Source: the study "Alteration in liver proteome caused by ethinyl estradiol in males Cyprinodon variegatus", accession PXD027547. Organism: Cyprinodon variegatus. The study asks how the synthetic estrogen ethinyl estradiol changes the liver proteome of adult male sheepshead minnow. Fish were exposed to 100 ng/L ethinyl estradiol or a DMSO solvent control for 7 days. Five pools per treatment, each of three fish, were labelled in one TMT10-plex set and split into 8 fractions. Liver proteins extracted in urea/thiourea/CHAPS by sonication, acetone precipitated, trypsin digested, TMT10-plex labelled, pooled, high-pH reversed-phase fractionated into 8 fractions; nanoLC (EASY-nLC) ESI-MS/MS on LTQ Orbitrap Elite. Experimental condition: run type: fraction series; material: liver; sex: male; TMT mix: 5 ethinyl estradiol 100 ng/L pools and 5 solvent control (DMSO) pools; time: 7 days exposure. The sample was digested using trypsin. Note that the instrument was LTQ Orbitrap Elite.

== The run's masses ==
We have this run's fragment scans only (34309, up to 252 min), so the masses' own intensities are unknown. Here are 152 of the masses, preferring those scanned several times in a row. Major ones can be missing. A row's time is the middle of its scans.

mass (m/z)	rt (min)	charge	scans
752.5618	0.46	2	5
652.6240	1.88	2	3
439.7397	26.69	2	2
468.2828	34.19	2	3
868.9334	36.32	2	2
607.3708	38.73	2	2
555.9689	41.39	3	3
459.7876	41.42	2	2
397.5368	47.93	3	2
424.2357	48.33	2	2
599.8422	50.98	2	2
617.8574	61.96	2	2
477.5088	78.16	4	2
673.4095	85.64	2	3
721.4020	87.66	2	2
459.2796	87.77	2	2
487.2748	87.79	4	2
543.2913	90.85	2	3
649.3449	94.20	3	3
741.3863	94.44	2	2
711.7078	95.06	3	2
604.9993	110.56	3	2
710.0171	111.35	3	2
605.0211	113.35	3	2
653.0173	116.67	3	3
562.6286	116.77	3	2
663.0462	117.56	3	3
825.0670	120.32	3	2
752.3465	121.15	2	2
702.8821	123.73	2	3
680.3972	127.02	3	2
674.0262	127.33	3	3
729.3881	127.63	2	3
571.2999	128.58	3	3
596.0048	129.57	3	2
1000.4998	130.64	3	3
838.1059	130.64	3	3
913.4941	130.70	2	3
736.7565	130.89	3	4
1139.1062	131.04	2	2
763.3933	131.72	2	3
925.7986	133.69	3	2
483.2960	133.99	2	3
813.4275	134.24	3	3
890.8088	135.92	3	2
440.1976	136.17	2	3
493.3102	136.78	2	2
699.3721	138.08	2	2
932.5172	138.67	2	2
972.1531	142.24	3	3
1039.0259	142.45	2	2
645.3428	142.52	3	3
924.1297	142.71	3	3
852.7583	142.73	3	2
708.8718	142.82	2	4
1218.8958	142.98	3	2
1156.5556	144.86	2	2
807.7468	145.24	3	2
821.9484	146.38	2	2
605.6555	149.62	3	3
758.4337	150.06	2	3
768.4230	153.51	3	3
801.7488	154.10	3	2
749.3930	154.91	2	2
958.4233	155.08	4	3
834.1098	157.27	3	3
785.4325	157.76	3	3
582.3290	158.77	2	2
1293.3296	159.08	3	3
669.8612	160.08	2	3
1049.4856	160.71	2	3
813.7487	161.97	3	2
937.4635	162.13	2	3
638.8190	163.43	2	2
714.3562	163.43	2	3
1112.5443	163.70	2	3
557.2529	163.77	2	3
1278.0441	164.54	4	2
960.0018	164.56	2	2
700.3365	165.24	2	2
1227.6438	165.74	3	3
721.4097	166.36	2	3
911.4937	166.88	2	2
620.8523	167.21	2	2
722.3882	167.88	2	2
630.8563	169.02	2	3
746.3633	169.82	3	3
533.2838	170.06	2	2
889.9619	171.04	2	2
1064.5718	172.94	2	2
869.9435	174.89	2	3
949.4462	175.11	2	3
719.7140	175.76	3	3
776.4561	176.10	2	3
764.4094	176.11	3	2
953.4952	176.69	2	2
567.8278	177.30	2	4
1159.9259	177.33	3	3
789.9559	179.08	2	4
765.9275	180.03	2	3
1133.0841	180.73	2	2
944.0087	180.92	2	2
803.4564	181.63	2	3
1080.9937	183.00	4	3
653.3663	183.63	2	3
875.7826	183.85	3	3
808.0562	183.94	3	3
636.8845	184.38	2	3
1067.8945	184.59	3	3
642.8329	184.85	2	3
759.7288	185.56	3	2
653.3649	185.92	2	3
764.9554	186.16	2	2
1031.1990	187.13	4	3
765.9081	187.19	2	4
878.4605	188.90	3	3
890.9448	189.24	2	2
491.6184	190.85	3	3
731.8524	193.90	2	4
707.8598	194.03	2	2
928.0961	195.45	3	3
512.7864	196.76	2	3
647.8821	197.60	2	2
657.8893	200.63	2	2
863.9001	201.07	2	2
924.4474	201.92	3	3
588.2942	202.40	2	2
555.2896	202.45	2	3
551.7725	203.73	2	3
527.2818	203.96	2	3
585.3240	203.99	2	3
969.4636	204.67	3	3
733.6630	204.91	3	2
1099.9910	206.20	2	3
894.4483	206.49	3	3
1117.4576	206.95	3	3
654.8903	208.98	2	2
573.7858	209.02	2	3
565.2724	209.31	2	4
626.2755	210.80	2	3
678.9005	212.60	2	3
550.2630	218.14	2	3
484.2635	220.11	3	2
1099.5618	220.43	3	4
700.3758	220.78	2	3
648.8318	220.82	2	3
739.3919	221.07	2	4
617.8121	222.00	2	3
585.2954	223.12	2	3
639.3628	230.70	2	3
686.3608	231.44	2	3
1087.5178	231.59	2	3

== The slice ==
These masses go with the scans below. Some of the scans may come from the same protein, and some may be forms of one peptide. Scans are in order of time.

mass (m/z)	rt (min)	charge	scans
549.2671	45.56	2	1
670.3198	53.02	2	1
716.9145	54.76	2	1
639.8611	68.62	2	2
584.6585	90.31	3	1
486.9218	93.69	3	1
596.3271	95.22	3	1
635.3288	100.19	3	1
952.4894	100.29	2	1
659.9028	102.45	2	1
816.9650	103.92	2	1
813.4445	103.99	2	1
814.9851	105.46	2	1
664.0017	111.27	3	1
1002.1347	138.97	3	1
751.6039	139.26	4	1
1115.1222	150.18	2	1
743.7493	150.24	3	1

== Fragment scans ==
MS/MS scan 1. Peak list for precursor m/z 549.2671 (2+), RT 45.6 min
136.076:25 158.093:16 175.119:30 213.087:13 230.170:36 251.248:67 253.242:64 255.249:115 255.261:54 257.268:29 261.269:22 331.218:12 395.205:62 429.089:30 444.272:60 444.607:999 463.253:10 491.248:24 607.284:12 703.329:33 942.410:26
Top candidate: [+229.1629]-TC[+57.0215]PDYGR (fairly confident)
Explained peaks: 175.119 [y1 +R] | 395.205 [y3 +YG] | 607.284 [y5 +PD] | 331.218 [b1 +[+229.1629]-T] | 491.248 [b2 +C[+57.0215]] | 703.329 [b4 +PD] | 158.093 [y1-NH3] | 463.253 [a2] | 136.076 [immonium Y] | 230.170 [intact tag]

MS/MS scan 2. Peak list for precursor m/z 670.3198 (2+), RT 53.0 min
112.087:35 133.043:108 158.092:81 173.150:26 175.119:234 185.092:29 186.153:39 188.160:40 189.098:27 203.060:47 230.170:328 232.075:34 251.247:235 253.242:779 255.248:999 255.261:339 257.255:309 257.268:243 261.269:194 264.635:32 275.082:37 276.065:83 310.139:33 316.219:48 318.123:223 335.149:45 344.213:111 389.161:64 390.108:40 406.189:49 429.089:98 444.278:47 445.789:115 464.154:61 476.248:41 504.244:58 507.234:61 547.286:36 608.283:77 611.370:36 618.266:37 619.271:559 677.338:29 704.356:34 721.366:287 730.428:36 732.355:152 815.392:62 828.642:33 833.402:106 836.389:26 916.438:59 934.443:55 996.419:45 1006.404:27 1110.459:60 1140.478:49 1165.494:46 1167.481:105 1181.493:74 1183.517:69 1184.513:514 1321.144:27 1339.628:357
Top candidate: [+229.1629]-NC[+57.0215]DITTAC[+57.0215]R (confident)
Explained peaks: 175.119 [y1 +R] | 335.149 [y2 +C[+57.0215]] | 406.189 [y3 +A] | 507.234 [y4 +T] | 608.283 [y5 +T] | 721.366 [y6 +I] | 836.389 [y7 +D] | 996.419 [y8 +C[+57.0215]] | 344.213 [b1 +[+229.1629]-N] | 504.244 [b2 +C[+57.0215]] | 619.271 [b3 +D] | 732.355 [b4 +I] | 833.402 [b5 +T] | 934.443 [b6 +T] | 158.092 [y1-NH3] | 318.123 [y2-NH3] | 389.161 [y3-NH3] | 815.392 [b5-H2O] | 916.438 [b6-H2O] | 316.219 [a1] | 476.248 [a2] | 704.356 [a4] | 1339.628 [prec] | 112.087 [immonium R-NH3] | 133.043 [immonium C(cam)] | 230.170 [intact tag]

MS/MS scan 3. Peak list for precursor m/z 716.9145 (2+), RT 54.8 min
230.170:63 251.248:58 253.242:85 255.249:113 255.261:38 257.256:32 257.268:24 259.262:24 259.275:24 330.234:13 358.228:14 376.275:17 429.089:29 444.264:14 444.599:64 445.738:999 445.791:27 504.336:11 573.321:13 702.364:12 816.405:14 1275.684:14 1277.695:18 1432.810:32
Top candidate: [+229.1629]-QSQENLQK[+229.1629] (fairly confident)
Explained peaks: 376.275 [y1 +K[+229.1629]] | 504.336 [y2 +Q] | 358.228 [b1 +[+229.1629]-Q] | 573.321 [b3 +SQ] | 702.364 [b4 +E] | 816.405 [b5 +N] | 330.234 [a1] | 1432.810 [prec] | 230.170 [intact tag]

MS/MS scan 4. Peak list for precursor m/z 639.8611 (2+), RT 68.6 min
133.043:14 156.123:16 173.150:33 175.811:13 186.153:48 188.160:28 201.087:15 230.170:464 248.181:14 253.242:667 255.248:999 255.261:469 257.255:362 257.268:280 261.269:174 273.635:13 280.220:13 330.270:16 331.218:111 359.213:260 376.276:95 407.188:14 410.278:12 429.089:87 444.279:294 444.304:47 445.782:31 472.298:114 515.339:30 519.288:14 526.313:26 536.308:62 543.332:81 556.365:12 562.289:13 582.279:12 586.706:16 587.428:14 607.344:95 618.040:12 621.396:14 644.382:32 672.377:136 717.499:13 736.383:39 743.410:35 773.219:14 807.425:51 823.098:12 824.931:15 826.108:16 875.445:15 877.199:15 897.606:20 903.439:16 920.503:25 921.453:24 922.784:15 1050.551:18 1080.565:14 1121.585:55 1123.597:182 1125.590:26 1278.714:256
Top candidate: [+229.1629]-EIAEAC[+57.0215]K[+229.1629] (confident)
Explained peaks: 376.276 [y1 +K[+229.1629]] | 536.308 [y2 +C[+57.0215]] | 607.344 [y3 +A] | 736.383 [y4 +E] | 807.425 [y5 +A] | 920.503 [y6 +I] | 359.213 [b1 +[+229.1629]-E] | 472.298 [b2 +I] | 543.332 [b3 +A] | 672.377 [b4 +E] | 743.410 [b5 +A] | 903.439 [b6 +C[+57.0215]] | 519.288 [y2-NH3] | 331.218 [a1] | 444.304 [a2] | 515.339 [a3] | 644.382 [a4] | 875.445 [a6] | 1278.714 [prec] | 133.043 [immonium C(cam)] | 230.170 [intact tag]

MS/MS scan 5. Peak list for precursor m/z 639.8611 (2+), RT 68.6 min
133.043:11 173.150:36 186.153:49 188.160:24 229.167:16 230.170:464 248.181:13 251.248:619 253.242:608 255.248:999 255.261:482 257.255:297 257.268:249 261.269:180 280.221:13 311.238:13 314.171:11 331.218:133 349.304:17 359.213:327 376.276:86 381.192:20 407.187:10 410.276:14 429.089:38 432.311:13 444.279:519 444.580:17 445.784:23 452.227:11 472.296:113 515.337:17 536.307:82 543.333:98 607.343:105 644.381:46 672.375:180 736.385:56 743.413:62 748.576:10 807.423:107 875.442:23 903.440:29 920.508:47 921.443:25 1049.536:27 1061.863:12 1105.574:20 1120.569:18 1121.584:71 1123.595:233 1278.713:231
Same precursor as scan 4 and at about the same time. Recurring here: that scan's b5, b6, y1, y2, y3, y4, y5 and y6.
Top candidate: [+229.1629]-EIAEAC[+57.0215]K[+229.1629] (confident)
Explained peaks: 376.276 [y1 +K[+229.1629]] | 536.307 [y2 +C[+57.0215]] | 607.343 [y3 +A] | 736.385 [y4 +E] | 807.423 [y5 +A] | 920.508 [y6 +I] | 359.213 [b1 +[+229.1629]-E] | 472.296 [b2 +I] | 543.333 [b3 +A] | 672.375 [b4 +E] | 743.413 [b5 +A] | 903.440 [b6 +C[+57.0215]] | 331.218 [a1] | 515.337 [a3] | 644.381 [a4] | 1278.713 [prec] | 314.171 [int. IAE] | 133.043 [immonium C(cam)] | 230.170 [intact tag]

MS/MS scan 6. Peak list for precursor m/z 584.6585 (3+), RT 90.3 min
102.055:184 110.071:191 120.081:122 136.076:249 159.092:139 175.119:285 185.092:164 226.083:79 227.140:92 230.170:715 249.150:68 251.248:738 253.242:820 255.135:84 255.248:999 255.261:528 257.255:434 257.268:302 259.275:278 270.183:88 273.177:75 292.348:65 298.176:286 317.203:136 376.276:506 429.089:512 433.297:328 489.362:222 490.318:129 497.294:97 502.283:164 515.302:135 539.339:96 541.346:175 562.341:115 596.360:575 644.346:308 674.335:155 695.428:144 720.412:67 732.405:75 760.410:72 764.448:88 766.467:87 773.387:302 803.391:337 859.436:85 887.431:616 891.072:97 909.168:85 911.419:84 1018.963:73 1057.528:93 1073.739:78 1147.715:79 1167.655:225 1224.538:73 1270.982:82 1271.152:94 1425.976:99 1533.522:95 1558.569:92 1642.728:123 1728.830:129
Top candidate: [+229.1629]-SPTEENVAVYGK[+229.1629] (confident)
Explained peaks: 376.276 [y1 +K[+229.1629]] | 433.297 [y2 +G] | 596.360 [y3 +Y] | 695.428 [y4 +V] | 766.467 [y5 +A] | 317.203 [b1 +[+229.1629]-S] | 515.302 [b3 +PT] | 644.346 [b4 +E] | 773.387 [b5 +E] | 887.431 [b6 +N] | 1057.528 [b8 +VA] | 497.294 [b3-H2O] | 859.436 [a6] | 270.183 [int. VAV] | 102.055 [immonium E] | 136.076 [immonium Y] | 230.170 [intact tag]

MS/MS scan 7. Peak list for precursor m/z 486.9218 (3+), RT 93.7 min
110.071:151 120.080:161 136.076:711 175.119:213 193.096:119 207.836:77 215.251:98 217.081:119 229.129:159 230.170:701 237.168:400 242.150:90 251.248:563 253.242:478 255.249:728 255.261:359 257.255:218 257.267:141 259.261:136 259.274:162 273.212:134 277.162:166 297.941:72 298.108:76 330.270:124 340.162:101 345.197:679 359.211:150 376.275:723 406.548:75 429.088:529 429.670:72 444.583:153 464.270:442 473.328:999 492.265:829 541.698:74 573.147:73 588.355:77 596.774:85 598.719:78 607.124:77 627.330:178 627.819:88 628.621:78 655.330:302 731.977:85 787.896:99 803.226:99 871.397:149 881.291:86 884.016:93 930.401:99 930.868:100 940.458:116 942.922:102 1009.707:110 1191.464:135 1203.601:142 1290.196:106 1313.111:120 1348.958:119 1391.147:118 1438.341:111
Top candidate: [+229.1629]-DFYTDDPK[+229.1629] (confident)
Explained peaks: 376.275 [y1 +K[+229.1629]] | 473.328 [y2 +P] | 237.168 [y2 2+] | 588.355 [y3 +D] | 345.197 [b1 +[+229.1629]-D] | 492.265 [b2 +F] | 655.330 [b3 +Y] | 871.397 [b5 +TD] | 464.270 [a2] | 627.330 [a3] | 120.080 [immonium F] | 136.076 [immonium Y] | 230.170 [intact tag]

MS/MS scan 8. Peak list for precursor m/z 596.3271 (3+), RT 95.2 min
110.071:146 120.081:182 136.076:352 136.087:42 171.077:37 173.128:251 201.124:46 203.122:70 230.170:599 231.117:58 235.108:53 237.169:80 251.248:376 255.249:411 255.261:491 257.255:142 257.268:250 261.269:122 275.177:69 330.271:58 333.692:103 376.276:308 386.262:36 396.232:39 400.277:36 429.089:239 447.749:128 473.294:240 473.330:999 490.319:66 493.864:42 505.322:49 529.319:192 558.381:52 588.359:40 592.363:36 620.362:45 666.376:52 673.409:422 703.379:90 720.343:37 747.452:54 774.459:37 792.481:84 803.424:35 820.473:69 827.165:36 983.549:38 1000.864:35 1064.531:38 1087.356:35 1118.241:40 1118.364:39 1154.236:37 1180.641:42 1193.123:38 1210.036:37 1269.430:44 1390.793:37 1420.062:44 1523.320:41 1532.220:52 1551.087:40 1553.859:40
Against scan 7, this peptide measures about 328.22 Da heavier. The peaks in common include scan 7's y1, y2, y2 2+ and y3. Shifted by that mass: scan 7's b1 to 673.409 (b4 here), b2 to 820.473 (b5 here), b3 to 983.549 (b6 here).
Top candidate: SIK[+229.1629]DFYTDDPK[+229.1629] (confident)
Explained peaks: 376.276 [y1 +K[+229.1629]] | 473.330 [y2 +P] | 237.169 [y2 2+] | 588.359 [y3 +D] | 703.379 [y4 +D] | 201.124 [b2 +SI] | 558.381 [b3 +K[+229.1629]] | 673.409 [b4 +D] | 820.473 [b5 +F] | 983.549 [b6 +Y] | 173.128 [a2] | 792.481 [a5] | 620.362 [int. K[+229.1629]DF] | 120.081 [immonium F] | 136.076 [immonium Y] | 230.170 [intact tag]

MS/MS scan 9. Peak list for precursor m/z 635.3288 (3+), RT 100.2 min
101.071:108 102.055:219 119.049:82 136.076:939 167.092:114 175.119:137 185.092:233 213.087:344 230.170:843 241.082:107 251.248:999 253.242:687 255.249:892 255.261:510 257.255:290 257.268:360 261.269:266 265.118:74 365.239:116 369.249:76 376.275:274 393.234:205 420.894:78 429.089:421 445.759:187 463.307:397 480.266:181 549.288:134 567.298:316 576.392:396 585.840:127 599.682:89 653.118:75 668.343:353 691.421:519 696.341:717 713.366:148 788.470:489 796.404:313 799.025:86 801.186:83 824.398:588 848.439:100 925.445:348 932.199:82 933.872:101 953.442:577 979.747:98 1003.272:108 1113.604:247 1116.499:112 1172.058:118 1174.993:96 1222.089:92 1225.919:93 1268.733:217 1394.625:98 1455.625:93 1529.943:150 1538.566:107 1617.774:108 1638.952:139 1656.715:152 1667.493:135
Top candidate: [+229.1629]-YSSEQEYPDLSK[+229.1629] (confident)
Explained peaks: 376.275 [y1 +K[+229.1629]] | 463.307 [y2 +S] | 576.392 [y3 +L] | 691.421 [y4 +D] | 788.470 [y5 +P] | 393.234 [b1 +[+229.1629]-Y] | 480.266 [b2 +S] | 567.298 [b3 +S] | 696.341 [b4 +E] | 824.398 [b5 +Q] | 953.442 [b6 +E] | 1116.499 [b7 +Y] | 549.288 [b3-H2O] | 365.239 [a1] | 668.343 [a4] | 796.404 [a5] | 925.445 [a6] | 101.071 [immonium Q] | 102.055 [immonium E] | 136.076 [immonium Y] | 230.170 [intact tag]

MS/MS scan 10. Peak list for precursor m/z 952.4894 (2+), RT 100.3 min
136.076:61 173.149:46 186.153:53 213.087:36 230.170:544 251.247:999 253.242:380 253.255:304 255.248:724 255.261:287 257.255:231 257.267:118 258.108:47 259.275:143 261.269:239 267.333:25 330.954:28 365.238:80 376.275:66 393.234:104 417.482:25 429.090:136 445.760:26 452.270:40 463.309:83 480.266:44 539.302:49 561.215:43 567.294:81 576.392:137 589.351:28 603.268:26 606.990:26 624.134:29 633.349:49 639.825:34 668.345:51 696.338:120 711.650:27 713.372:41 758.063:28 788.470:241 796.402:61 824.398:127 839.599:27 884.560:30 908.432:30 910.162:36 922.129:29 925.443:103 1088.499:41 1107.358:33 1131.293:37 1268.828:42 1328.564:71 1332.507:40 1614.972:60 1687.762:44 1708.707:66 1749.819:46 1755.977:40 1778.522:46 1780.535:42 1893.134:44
Same neutral mass as scan 9, at another charge and at about the same time. Recurring here: scan 9's b2, b3, b4, b5, y1, y2, y3 and y5.
Top candidate: [+229.1629]-YSSEQEYPDLSK[+229.1629] (confident)
Explained peaks: 376.275 [y1 +K[+229.1629]] | 463.309 [y2 +S] | 576.392 [y3 +L] | 788.470 [y5 +PD] | 393.234 [b1 +[+229.1629]-Y] | 480.266 [b2 +S] | 567.294 [b3 +S] | 696.338 [b4 +E] | 824.398 [b5 +Q] | 365.238 [a1] | 452.270 [a2] | 539.302 [a3] | 668.345 [a4] | 796.402 [a5] | 136.076 [immonium Y] | 230.170 [intact tag]

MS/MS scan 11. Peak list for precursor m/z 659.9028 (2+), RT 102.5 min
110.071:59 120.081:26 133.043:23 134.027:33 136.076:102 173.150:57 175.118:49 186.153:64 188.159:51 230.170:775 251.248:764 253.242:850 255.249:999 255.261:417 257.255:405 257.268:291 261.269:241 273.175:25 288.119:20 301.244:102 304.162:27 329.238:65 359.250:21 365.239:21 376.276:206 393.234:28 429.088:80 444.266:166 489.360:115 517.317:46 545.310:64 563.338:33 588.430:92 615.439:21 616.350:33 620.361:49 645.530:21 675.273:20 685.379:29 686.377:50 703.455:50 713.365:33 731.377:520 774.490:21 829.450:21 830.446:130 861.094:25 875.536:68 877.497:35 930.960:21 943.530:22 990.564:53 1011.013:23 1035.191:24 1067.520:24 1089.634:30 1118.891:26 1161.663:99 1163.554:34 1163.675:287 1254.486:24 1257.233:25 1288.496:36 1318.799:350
Top candidate: [+229.1629]-VDTADVLK[+229.1629] (confident)
Explained peaks: 376.276 [y1 +K[+229.1629]] | 489.360 [y2 +L] | 588.430 [y3 +V] | 703.455 [y4 +D] | 774.490 [y5 +A] | 875.536 [y6 +T] | 990.564 [y7 +D] | 329.238 [b1 +[+229.1629]-V] | 444.266 [b2 +D] | 545.310 [b3 +T] | 616.350 [b4 +A] | 731.377 [b5 +D] | 830.446 [b6 +V] | 943.530 [b7 +L] | 359.250 [y1-NH3] | 713.365 [b5-H2O] | 301.244 [a1] | 517.317 [a3] | 1318.799 [prec] | 288.119 [int. DTA] | 230.170 [intact tag]

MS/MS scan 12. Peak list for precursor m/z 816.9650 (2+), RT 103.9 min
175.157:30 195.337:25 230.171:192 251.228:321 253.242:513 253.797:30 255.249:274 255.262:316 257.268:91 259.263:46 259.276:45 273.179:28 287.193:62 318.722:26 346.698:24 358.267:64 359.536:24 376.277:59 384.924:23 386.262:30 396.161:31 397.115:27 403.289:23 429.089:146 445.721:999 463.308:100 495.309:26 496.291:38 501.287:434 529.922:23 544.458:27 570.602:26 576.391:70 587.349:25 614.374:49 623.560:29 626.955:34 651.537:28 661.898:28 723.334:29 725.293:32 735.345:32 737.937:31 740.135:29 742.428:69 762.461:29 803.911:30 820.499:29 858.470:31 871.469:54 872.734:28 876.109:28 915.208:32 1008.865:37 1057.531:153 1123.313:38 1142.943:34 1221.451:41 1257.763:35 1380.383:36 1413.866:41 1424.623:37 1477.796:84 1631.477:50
Top candidate: [+229.1629]-GVDIQEADISK[+229.1629] (confident)
Explained peaks: 376.277 [y1 +K[+229.1629]] | 463.308 [y2 +S] | 576.391 [y3 +I] | 762.461 [y5 +AD] | 287.193 [b1 +[+229.1629]-G] | 386.262 [b2 +V] | 501.287 [b3 +D] | 614.374 [b4 +I] | 742.428 [b5 +Q] | 871.469 [b6 +E] | 1057.531 [b8 +AD] | 358.267 [a2] | 230.171 [intact tag]

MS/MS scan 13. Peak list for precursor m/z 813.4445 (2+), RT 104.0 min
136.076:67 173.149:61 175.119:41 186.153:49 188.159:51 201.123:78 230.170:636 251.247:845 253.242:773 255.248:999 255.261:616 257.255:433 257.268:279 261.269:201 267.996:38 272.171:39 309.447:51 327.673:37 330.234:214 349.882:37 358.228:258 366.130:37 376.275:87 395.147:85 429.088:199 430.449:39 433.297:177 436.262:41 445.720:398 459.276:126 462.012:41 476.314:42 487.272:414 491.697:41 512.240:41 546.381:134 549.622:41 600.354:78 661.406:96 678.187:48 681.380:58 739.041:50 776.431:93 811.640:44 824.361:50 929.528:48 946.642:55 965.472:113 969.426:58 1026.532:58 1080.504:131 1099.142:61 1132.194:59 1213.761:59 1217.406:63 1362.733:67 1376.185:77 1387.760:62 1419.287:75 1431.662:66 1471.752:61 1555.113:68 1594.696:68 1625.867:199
Top candidate: [+229.1629]-QEISYDDLGK[+229.1629] (confident)
Explained peaks: 376.275 [y1 +K[+229.1629]] | 433.297 [y2 +G] | 546.381 [y3 +L] | 661.406 [y4 +D] | 776.431 [y5 +D] | 1026.532 [y7 +SY] | 358.228 [b1 +[+229.1629]-Q] | 487.272 [b2 +E] | 600.354 [b3 +I] | 965.472 [b6 +SYD] | 1080.504 [b7 +D] | 330.234 [a1] | 459.276 [a2] | 1625.867 [prec] | 366.130 [int. SYD] | 136.076 [immonium Y] | 230.170 [intact tag]

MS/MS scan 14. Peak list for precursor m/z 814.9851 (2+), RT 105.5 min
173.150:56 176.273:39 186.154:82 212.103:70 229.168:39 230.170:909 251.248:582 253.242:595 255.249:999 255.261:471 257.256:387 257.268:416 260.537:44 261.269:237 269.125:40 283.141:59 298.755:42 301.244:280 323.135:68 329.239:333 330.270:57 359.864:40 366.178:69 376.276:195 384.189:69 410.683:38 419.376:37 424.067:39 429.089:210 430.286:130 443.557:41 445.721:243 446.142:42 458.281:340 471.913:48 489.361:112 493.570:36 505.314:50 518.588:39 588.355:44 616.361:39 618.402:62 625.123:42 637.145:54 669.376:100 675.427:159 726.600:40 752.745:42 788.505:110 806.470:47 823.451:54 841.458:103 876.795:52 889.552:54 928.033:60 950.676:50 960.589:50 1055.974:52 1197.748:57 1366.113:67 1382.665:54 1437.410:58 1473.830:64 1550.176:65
Top candidate: [+229.1629]-VEPNATIGEIK[+229.1629] (confident)
Explained peaks: 376.276 [y1 +K[+229.1629]] | 489.361 [y2 +I] | 618.402 [y3 +E] | 675.427 [y4 +G] | 788.505 [y5 +I] | 889.552 [y6 +T] | 960.589 [y7 +A] | 329.239 [b1 +[+229.1629]-V] | 458.281 [b2 +E] | 669.376 [b4 +PN] | 841.458 [b6 +AT] | 823.451 [b6-H2O] | 301.244 [a1] | 430.286 [a2] | 806.470 [prec-NH3 2+] | 283.141 [int. PNA] | 384.189 [int. PNAT] | 230.170 [intact tag]

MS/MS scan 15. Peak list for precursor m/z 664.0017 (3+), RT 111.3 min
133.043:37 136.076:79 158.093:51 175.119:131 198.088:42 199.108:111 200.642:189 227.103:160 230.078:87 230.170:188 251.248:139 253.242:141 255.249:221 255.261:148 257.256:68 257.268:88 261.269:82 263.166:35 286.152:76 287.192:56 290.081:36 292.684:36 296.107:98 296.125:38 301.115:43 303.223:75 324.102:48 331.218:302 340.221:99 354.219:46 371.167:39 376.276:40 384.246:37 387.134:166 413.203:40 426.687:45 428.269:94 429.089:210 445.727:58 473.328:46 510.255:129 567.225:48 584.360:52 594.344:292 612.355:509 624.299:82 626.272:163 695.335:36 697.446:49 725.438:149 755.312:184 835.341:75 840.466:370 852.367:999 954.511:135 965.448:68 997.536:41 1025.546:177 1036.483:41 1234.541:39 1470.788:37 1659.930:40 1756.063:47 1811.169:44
Top candidate: [+229.1629]-TPPSLDNALPEC[+57.0215]YQR (confident)
Explained peaks: 175.119 [y1 +R] | 626.272 [y4 +C[+57.0215]YQ] | 755.312 [y5 +E] | 852.367 [y6 +P] | 426.687 [y6 2+] | 965.448 [y7 +L] | 1036.483 [y8 +A] | 331.218 [b1 +[+229.1629]-T] | 428.269 [b2 +P] | 612.355 [b4 +PS] | 725.438 [b5 +L] | 840.466 [b6 +D] | 954.511 [b7 +N] | 1025.546 [b8 +A] | 158.093 [y1-NH3] | 286.152 [y2-NH3] | 835.341 [y6-NH3] | 594.344 [b4-H2O] | 303.223 [a1] | 584.360 [a4] | 697.446 [a5] | 199.108 [int. PE-CO] | 227.103 [int. PE] | 230.078 [int. DN] | 290.081 [int. EC[+57.0215]] | 296.107 [int. C[+57.0215]Y-CO] | 301.115 [int. DNA] | 324.102 [int. C[+57.0215]Y] | 387.134 [int. PEC[+57.0215]] | 413.203 [int. PSLD] | 510.255 [int. PPSLD] | 624.299 [int. PPSLDN] | 133.043 [immonium C(cam)] | 136.076 [immonium Y] | 230.170 [intact tag]

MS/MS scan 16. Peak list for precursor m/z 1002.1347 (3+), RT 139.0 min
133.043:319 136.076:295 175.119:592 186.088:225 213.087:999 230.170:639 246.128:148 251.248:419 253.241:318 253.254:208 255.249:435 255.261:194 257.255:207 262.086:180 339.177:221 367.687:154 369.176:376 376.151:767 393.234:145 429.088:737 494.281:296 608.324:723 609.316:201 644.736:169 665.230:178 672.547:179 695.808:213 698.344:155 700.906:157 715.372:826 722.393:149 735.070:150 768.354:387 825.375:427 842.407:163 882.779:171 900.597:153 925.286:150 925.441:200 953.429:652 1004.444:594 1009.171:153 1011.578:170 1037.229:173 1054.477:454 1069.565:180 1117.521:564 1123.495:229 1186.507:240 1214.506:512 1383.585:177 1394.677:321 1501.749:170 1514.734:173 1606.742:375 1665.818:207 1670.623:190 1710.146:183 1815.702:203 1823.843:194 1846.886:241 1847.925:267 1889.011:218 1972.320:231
Top candidate: [+229.1629]-YTNC[+57.0215]GQTC[+57.0215]IAPDYILC[+57.0215]EPSIQDR as its M+1 isotope (confident)
Explained peaks: 175.119 [y1 +R] | 715.372 [y6] | 1004.444 [y8 +C[+57.0215]E] | 1117.521 [y9 +L] | 393.234 [b1 +[+229.1629]-Y] | 494.281 [b2 +T] | 608.324 [b3 +N] | 768.354 [b4 +C[+57.0215]] | 825.375 [b5 +G] | 953.429 [b6 +Q] | 1054.477 [b7 +T] | 1214.506 [b8 +C[+57.0215]] | 698.344 [y6-NH3] | 925.441 [a6] | 376.151 [int. PDY] | 133.043 [immonium C(cam)] | 136.076 [immonium Y] | 230.170 [intact tag]

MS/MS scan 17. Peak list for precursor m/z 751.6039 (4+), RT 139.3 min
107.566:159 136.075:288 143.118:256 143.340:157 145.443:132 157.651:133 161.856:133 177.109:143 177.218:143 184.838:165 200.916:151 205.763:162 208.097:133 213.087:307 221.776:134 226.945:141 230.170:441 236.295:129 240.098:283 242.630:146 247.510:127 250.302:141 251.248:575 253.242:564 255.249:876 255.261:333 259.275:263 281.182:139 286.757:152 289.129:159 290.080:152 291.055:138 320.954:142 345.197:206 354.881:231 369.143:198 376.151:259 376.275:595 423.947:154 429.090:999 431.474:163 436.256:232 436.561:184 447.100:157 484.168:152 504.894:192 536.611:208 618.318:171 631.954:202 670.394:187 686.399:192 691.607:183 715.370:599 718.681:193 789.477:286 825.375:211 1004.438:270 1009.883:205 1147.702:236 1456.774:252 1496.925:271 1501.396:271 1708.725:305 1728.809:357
Top candidate: [+229.1629]-YTNC[+57.0215]GQTC[+57.0215]IAPDYILC[+57.0215]EPSIQDR (tentative)
Explained peaks: 618.318 [y5] | 715.370 [y6 +P] | 1004.438 [y8 +C[+57.0215]E] | 825.375 [b5] | 136.075 [immonium Y] | 230.170 [intact tag]

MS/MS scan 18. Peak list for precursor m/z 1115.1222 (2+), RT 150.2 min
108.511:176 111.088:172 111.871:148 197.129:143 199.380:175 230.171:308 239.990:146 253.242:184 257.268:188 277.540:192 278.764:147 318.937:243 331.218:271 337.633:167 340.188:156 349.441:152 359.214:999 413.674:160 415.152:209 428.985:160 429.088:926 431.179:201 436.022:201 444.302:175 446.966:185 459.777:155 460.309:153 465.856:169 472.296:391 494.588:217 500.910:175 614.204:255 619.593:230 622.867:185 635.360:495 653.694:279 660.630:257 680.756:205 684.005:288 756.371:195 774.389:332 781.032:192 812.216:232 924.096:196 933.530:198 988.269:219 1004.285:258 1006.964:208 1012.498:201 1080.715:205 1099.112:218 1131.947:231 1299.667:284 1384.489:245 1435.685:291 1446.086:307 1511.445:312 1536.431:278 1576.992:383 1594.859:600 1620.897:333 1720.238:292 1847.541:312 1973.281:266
Top candidate: [+229.1629]-ELYPVVTGGVPETQELLR (tentative)
Explained peaks: 1299.667 [y12] | 1594.859 [y15 +PVV] | 359.214 [b1 +[+229.1629]-E] | 472.296 [b2 +L] | 635.360 [b3 +Y] | 331.218 [a1] | 444.302 [a2] | 230.171 [intact tag]

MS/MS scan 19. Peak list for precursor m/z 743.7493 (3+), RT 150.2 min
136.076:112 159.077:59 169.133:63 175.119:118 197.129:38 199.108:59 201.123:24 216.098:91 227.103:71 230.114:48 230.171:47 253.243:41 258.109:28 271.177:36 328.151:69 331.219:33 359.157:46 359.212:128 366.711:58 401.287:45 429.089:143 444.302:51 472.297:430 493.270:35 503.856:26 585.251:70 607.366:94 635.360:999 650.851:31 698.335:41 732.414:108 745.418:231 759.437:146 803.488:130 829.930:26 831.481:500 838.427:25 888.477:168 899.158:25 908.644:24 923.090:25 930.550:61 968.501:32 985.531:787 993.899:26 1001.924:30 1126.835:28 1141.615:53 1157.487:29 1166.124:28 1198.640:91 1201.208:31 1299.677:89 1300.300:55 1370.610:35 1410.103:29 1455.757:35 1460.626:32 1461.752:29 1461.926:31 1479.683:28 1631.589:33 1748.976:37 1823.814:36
Top candidate: [+229.1629]-ELYPVVTGGVPETQELLR (confident)
Explained peaks: 175.119 [y1 +R] | 401.287 [y3 +LL] | 759.437 [y6 +TQE] | 888.477 [y7 +E] | 985.531 [y8 +P] | 493.270 [y8 2+] | 1141.615 [y10 +GV] | 1198.640 [y11 +G] | 1299.677 [y12 +T] | 359.212 [b1 +[+229.1629]-E] | 472.297 [b2 +L] | 635.360 [b3 +Y] | 732.414 [b4 +P] | 831.481 [b5 +V] | 930.550 [b6 +V] | 271.177 [y2-NH3] | 968.501 [y8-NH3] | 331.219 [a1] | 444.302 [a2] | 607.366 [a3] | 803.488 [a5] | 159.077 [int. TG] | 169.133 [int. PV-CO] | 197.129 [int. PV] | 199.108 [int. PE-CO] | 201.123 [int. VT] | 216.098 [int. TGG] | 227.103 [int. PE] | 230.114 [int. TQ] | 258.109 [int. QE] | 328.151 [int. PET] | 359.157 [int. ETQ] | 585.251 [int. PETQE] | 698.335 [int. PETQEL] | 136.076 [immonium Y] | 230.171 [intact tag]

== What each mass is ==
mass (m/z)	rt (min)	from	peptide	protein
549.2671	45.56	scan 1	[+229.1629]-TC[+57.0215]PDYGR	Aldehyde dehydrogenase (A0A3Q2CZ18)
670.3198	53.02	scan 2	[+229.1629]-NC[+57.0215]DITTAC[+57.0215]R	Aldehyde dehydrogenase (A0A3Q2CZ18)
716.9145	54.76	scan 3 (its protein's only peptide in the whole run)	[+229.1629]-QSQENLQK[+229.1629]	Putative monooxygenase p33MONOX (A0A3Q2G3T4) (rests on one peptide)
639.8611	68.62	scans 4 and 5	[+229.1629]-EIAEAC[+57.0215]K[+229.1629]	Aldehyde dehydrogenase (A0A3Q2CZ18)
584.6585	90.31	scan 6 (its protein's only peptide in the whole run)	[+229.1629]-SPTEENVAVYGK[+229.1629]	Si:ch211-215k15.4 (A0A3Q2DAT1) (rests on one peptide)
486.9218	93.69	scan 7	[+229.1629]-DFYTDDPK[+229.1629]	Aldehyde dehydrogenase (A0A3Q2CZ18)
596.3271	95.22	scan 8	SIK[+229.1629]DFYTDDPK[+229.1629]	Aldehyde dehydrogenase (A0A3Q2CZ18)
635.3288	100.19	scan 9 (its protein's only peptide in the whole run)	[+229.1629]-YSSEQEYPDLSK[+229.1629]	CKB (rests on one peptide)
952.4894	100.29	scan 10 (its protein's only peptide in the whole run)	[+229.1629]-YSSEQEYPDLSK[+229.1629]	CKB (rests on one peptide)
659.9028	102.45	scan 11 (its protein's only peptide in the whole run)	[+229.1629]-VDTADVLK[+229.1629]	Peroxiredoxin-like 2A (A0A3Q2D0Y5) (rests on one peptide)
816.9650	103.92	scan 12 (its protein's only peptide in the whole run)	[+229.1629]-GVDIQEADISK[+229.1629]	Acetyl-coenzyme A synthetase (A0A3Q2DJ79) (rests on one peptide)
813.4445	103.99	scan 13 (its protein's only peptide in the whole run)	[+229.1629]-QEISYDDLGK[+229.1629]	Cholesterol 24-hydroxylase (A0A3Q2CWE7) (rests on one peptide)
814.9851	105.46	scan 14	[+229.1629]-VEPNATIGEIK[+229.1629]	Very-long-chain enoyl-CoA reductase (A0A3Q2DYF0)
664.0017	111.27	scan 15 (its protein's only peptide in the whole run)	[+229.1629]-TPPSLDNALPEC[+57.0215]YQR	Zinc transporter (A0A3Q2DH38) (rests on one peptide)
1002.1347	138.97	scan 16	[+229.1629]-YTNC[+57.0215]GQTC[+57.0215]IAPDYILC[+57.0215]EPSIQDR as its M+1 isotope	Aldehyde dehydrogenase (A0A3Q2CZ18)
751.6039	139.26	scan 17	[+229.1629]-YTNC[+57.0215]GQTC[+57.0215]IAPDYILC[+57.0215]EPSIQDR (uncertain)	Aldehyde dehydrogenase (A0A3Q2CZ18), if the peptide is right
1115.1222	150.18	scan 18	[+229.1629]-ELYPVVTGGVPETQELLR (uncertain)	Aldehyde dehydrogenase (A0A3Q2CZ18), if the peptide is right
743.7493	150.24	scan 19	[+229.1629]-ELYPVVTGGVPETQELLR	Aldehyde dehydrogenase (A0A3Q2CZ18)

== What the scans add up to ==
- Scans 1, 2, 4, 5, 7, 8, 16 and 19: 7 peptides of Aldehyde dehydrogenase (A0A3Q2CZ18). These scans cover residues 43-49, 161-178, 222-230, 237-259 and 267-284 of its 489 residues. Scans 17 and 18 may belong here too.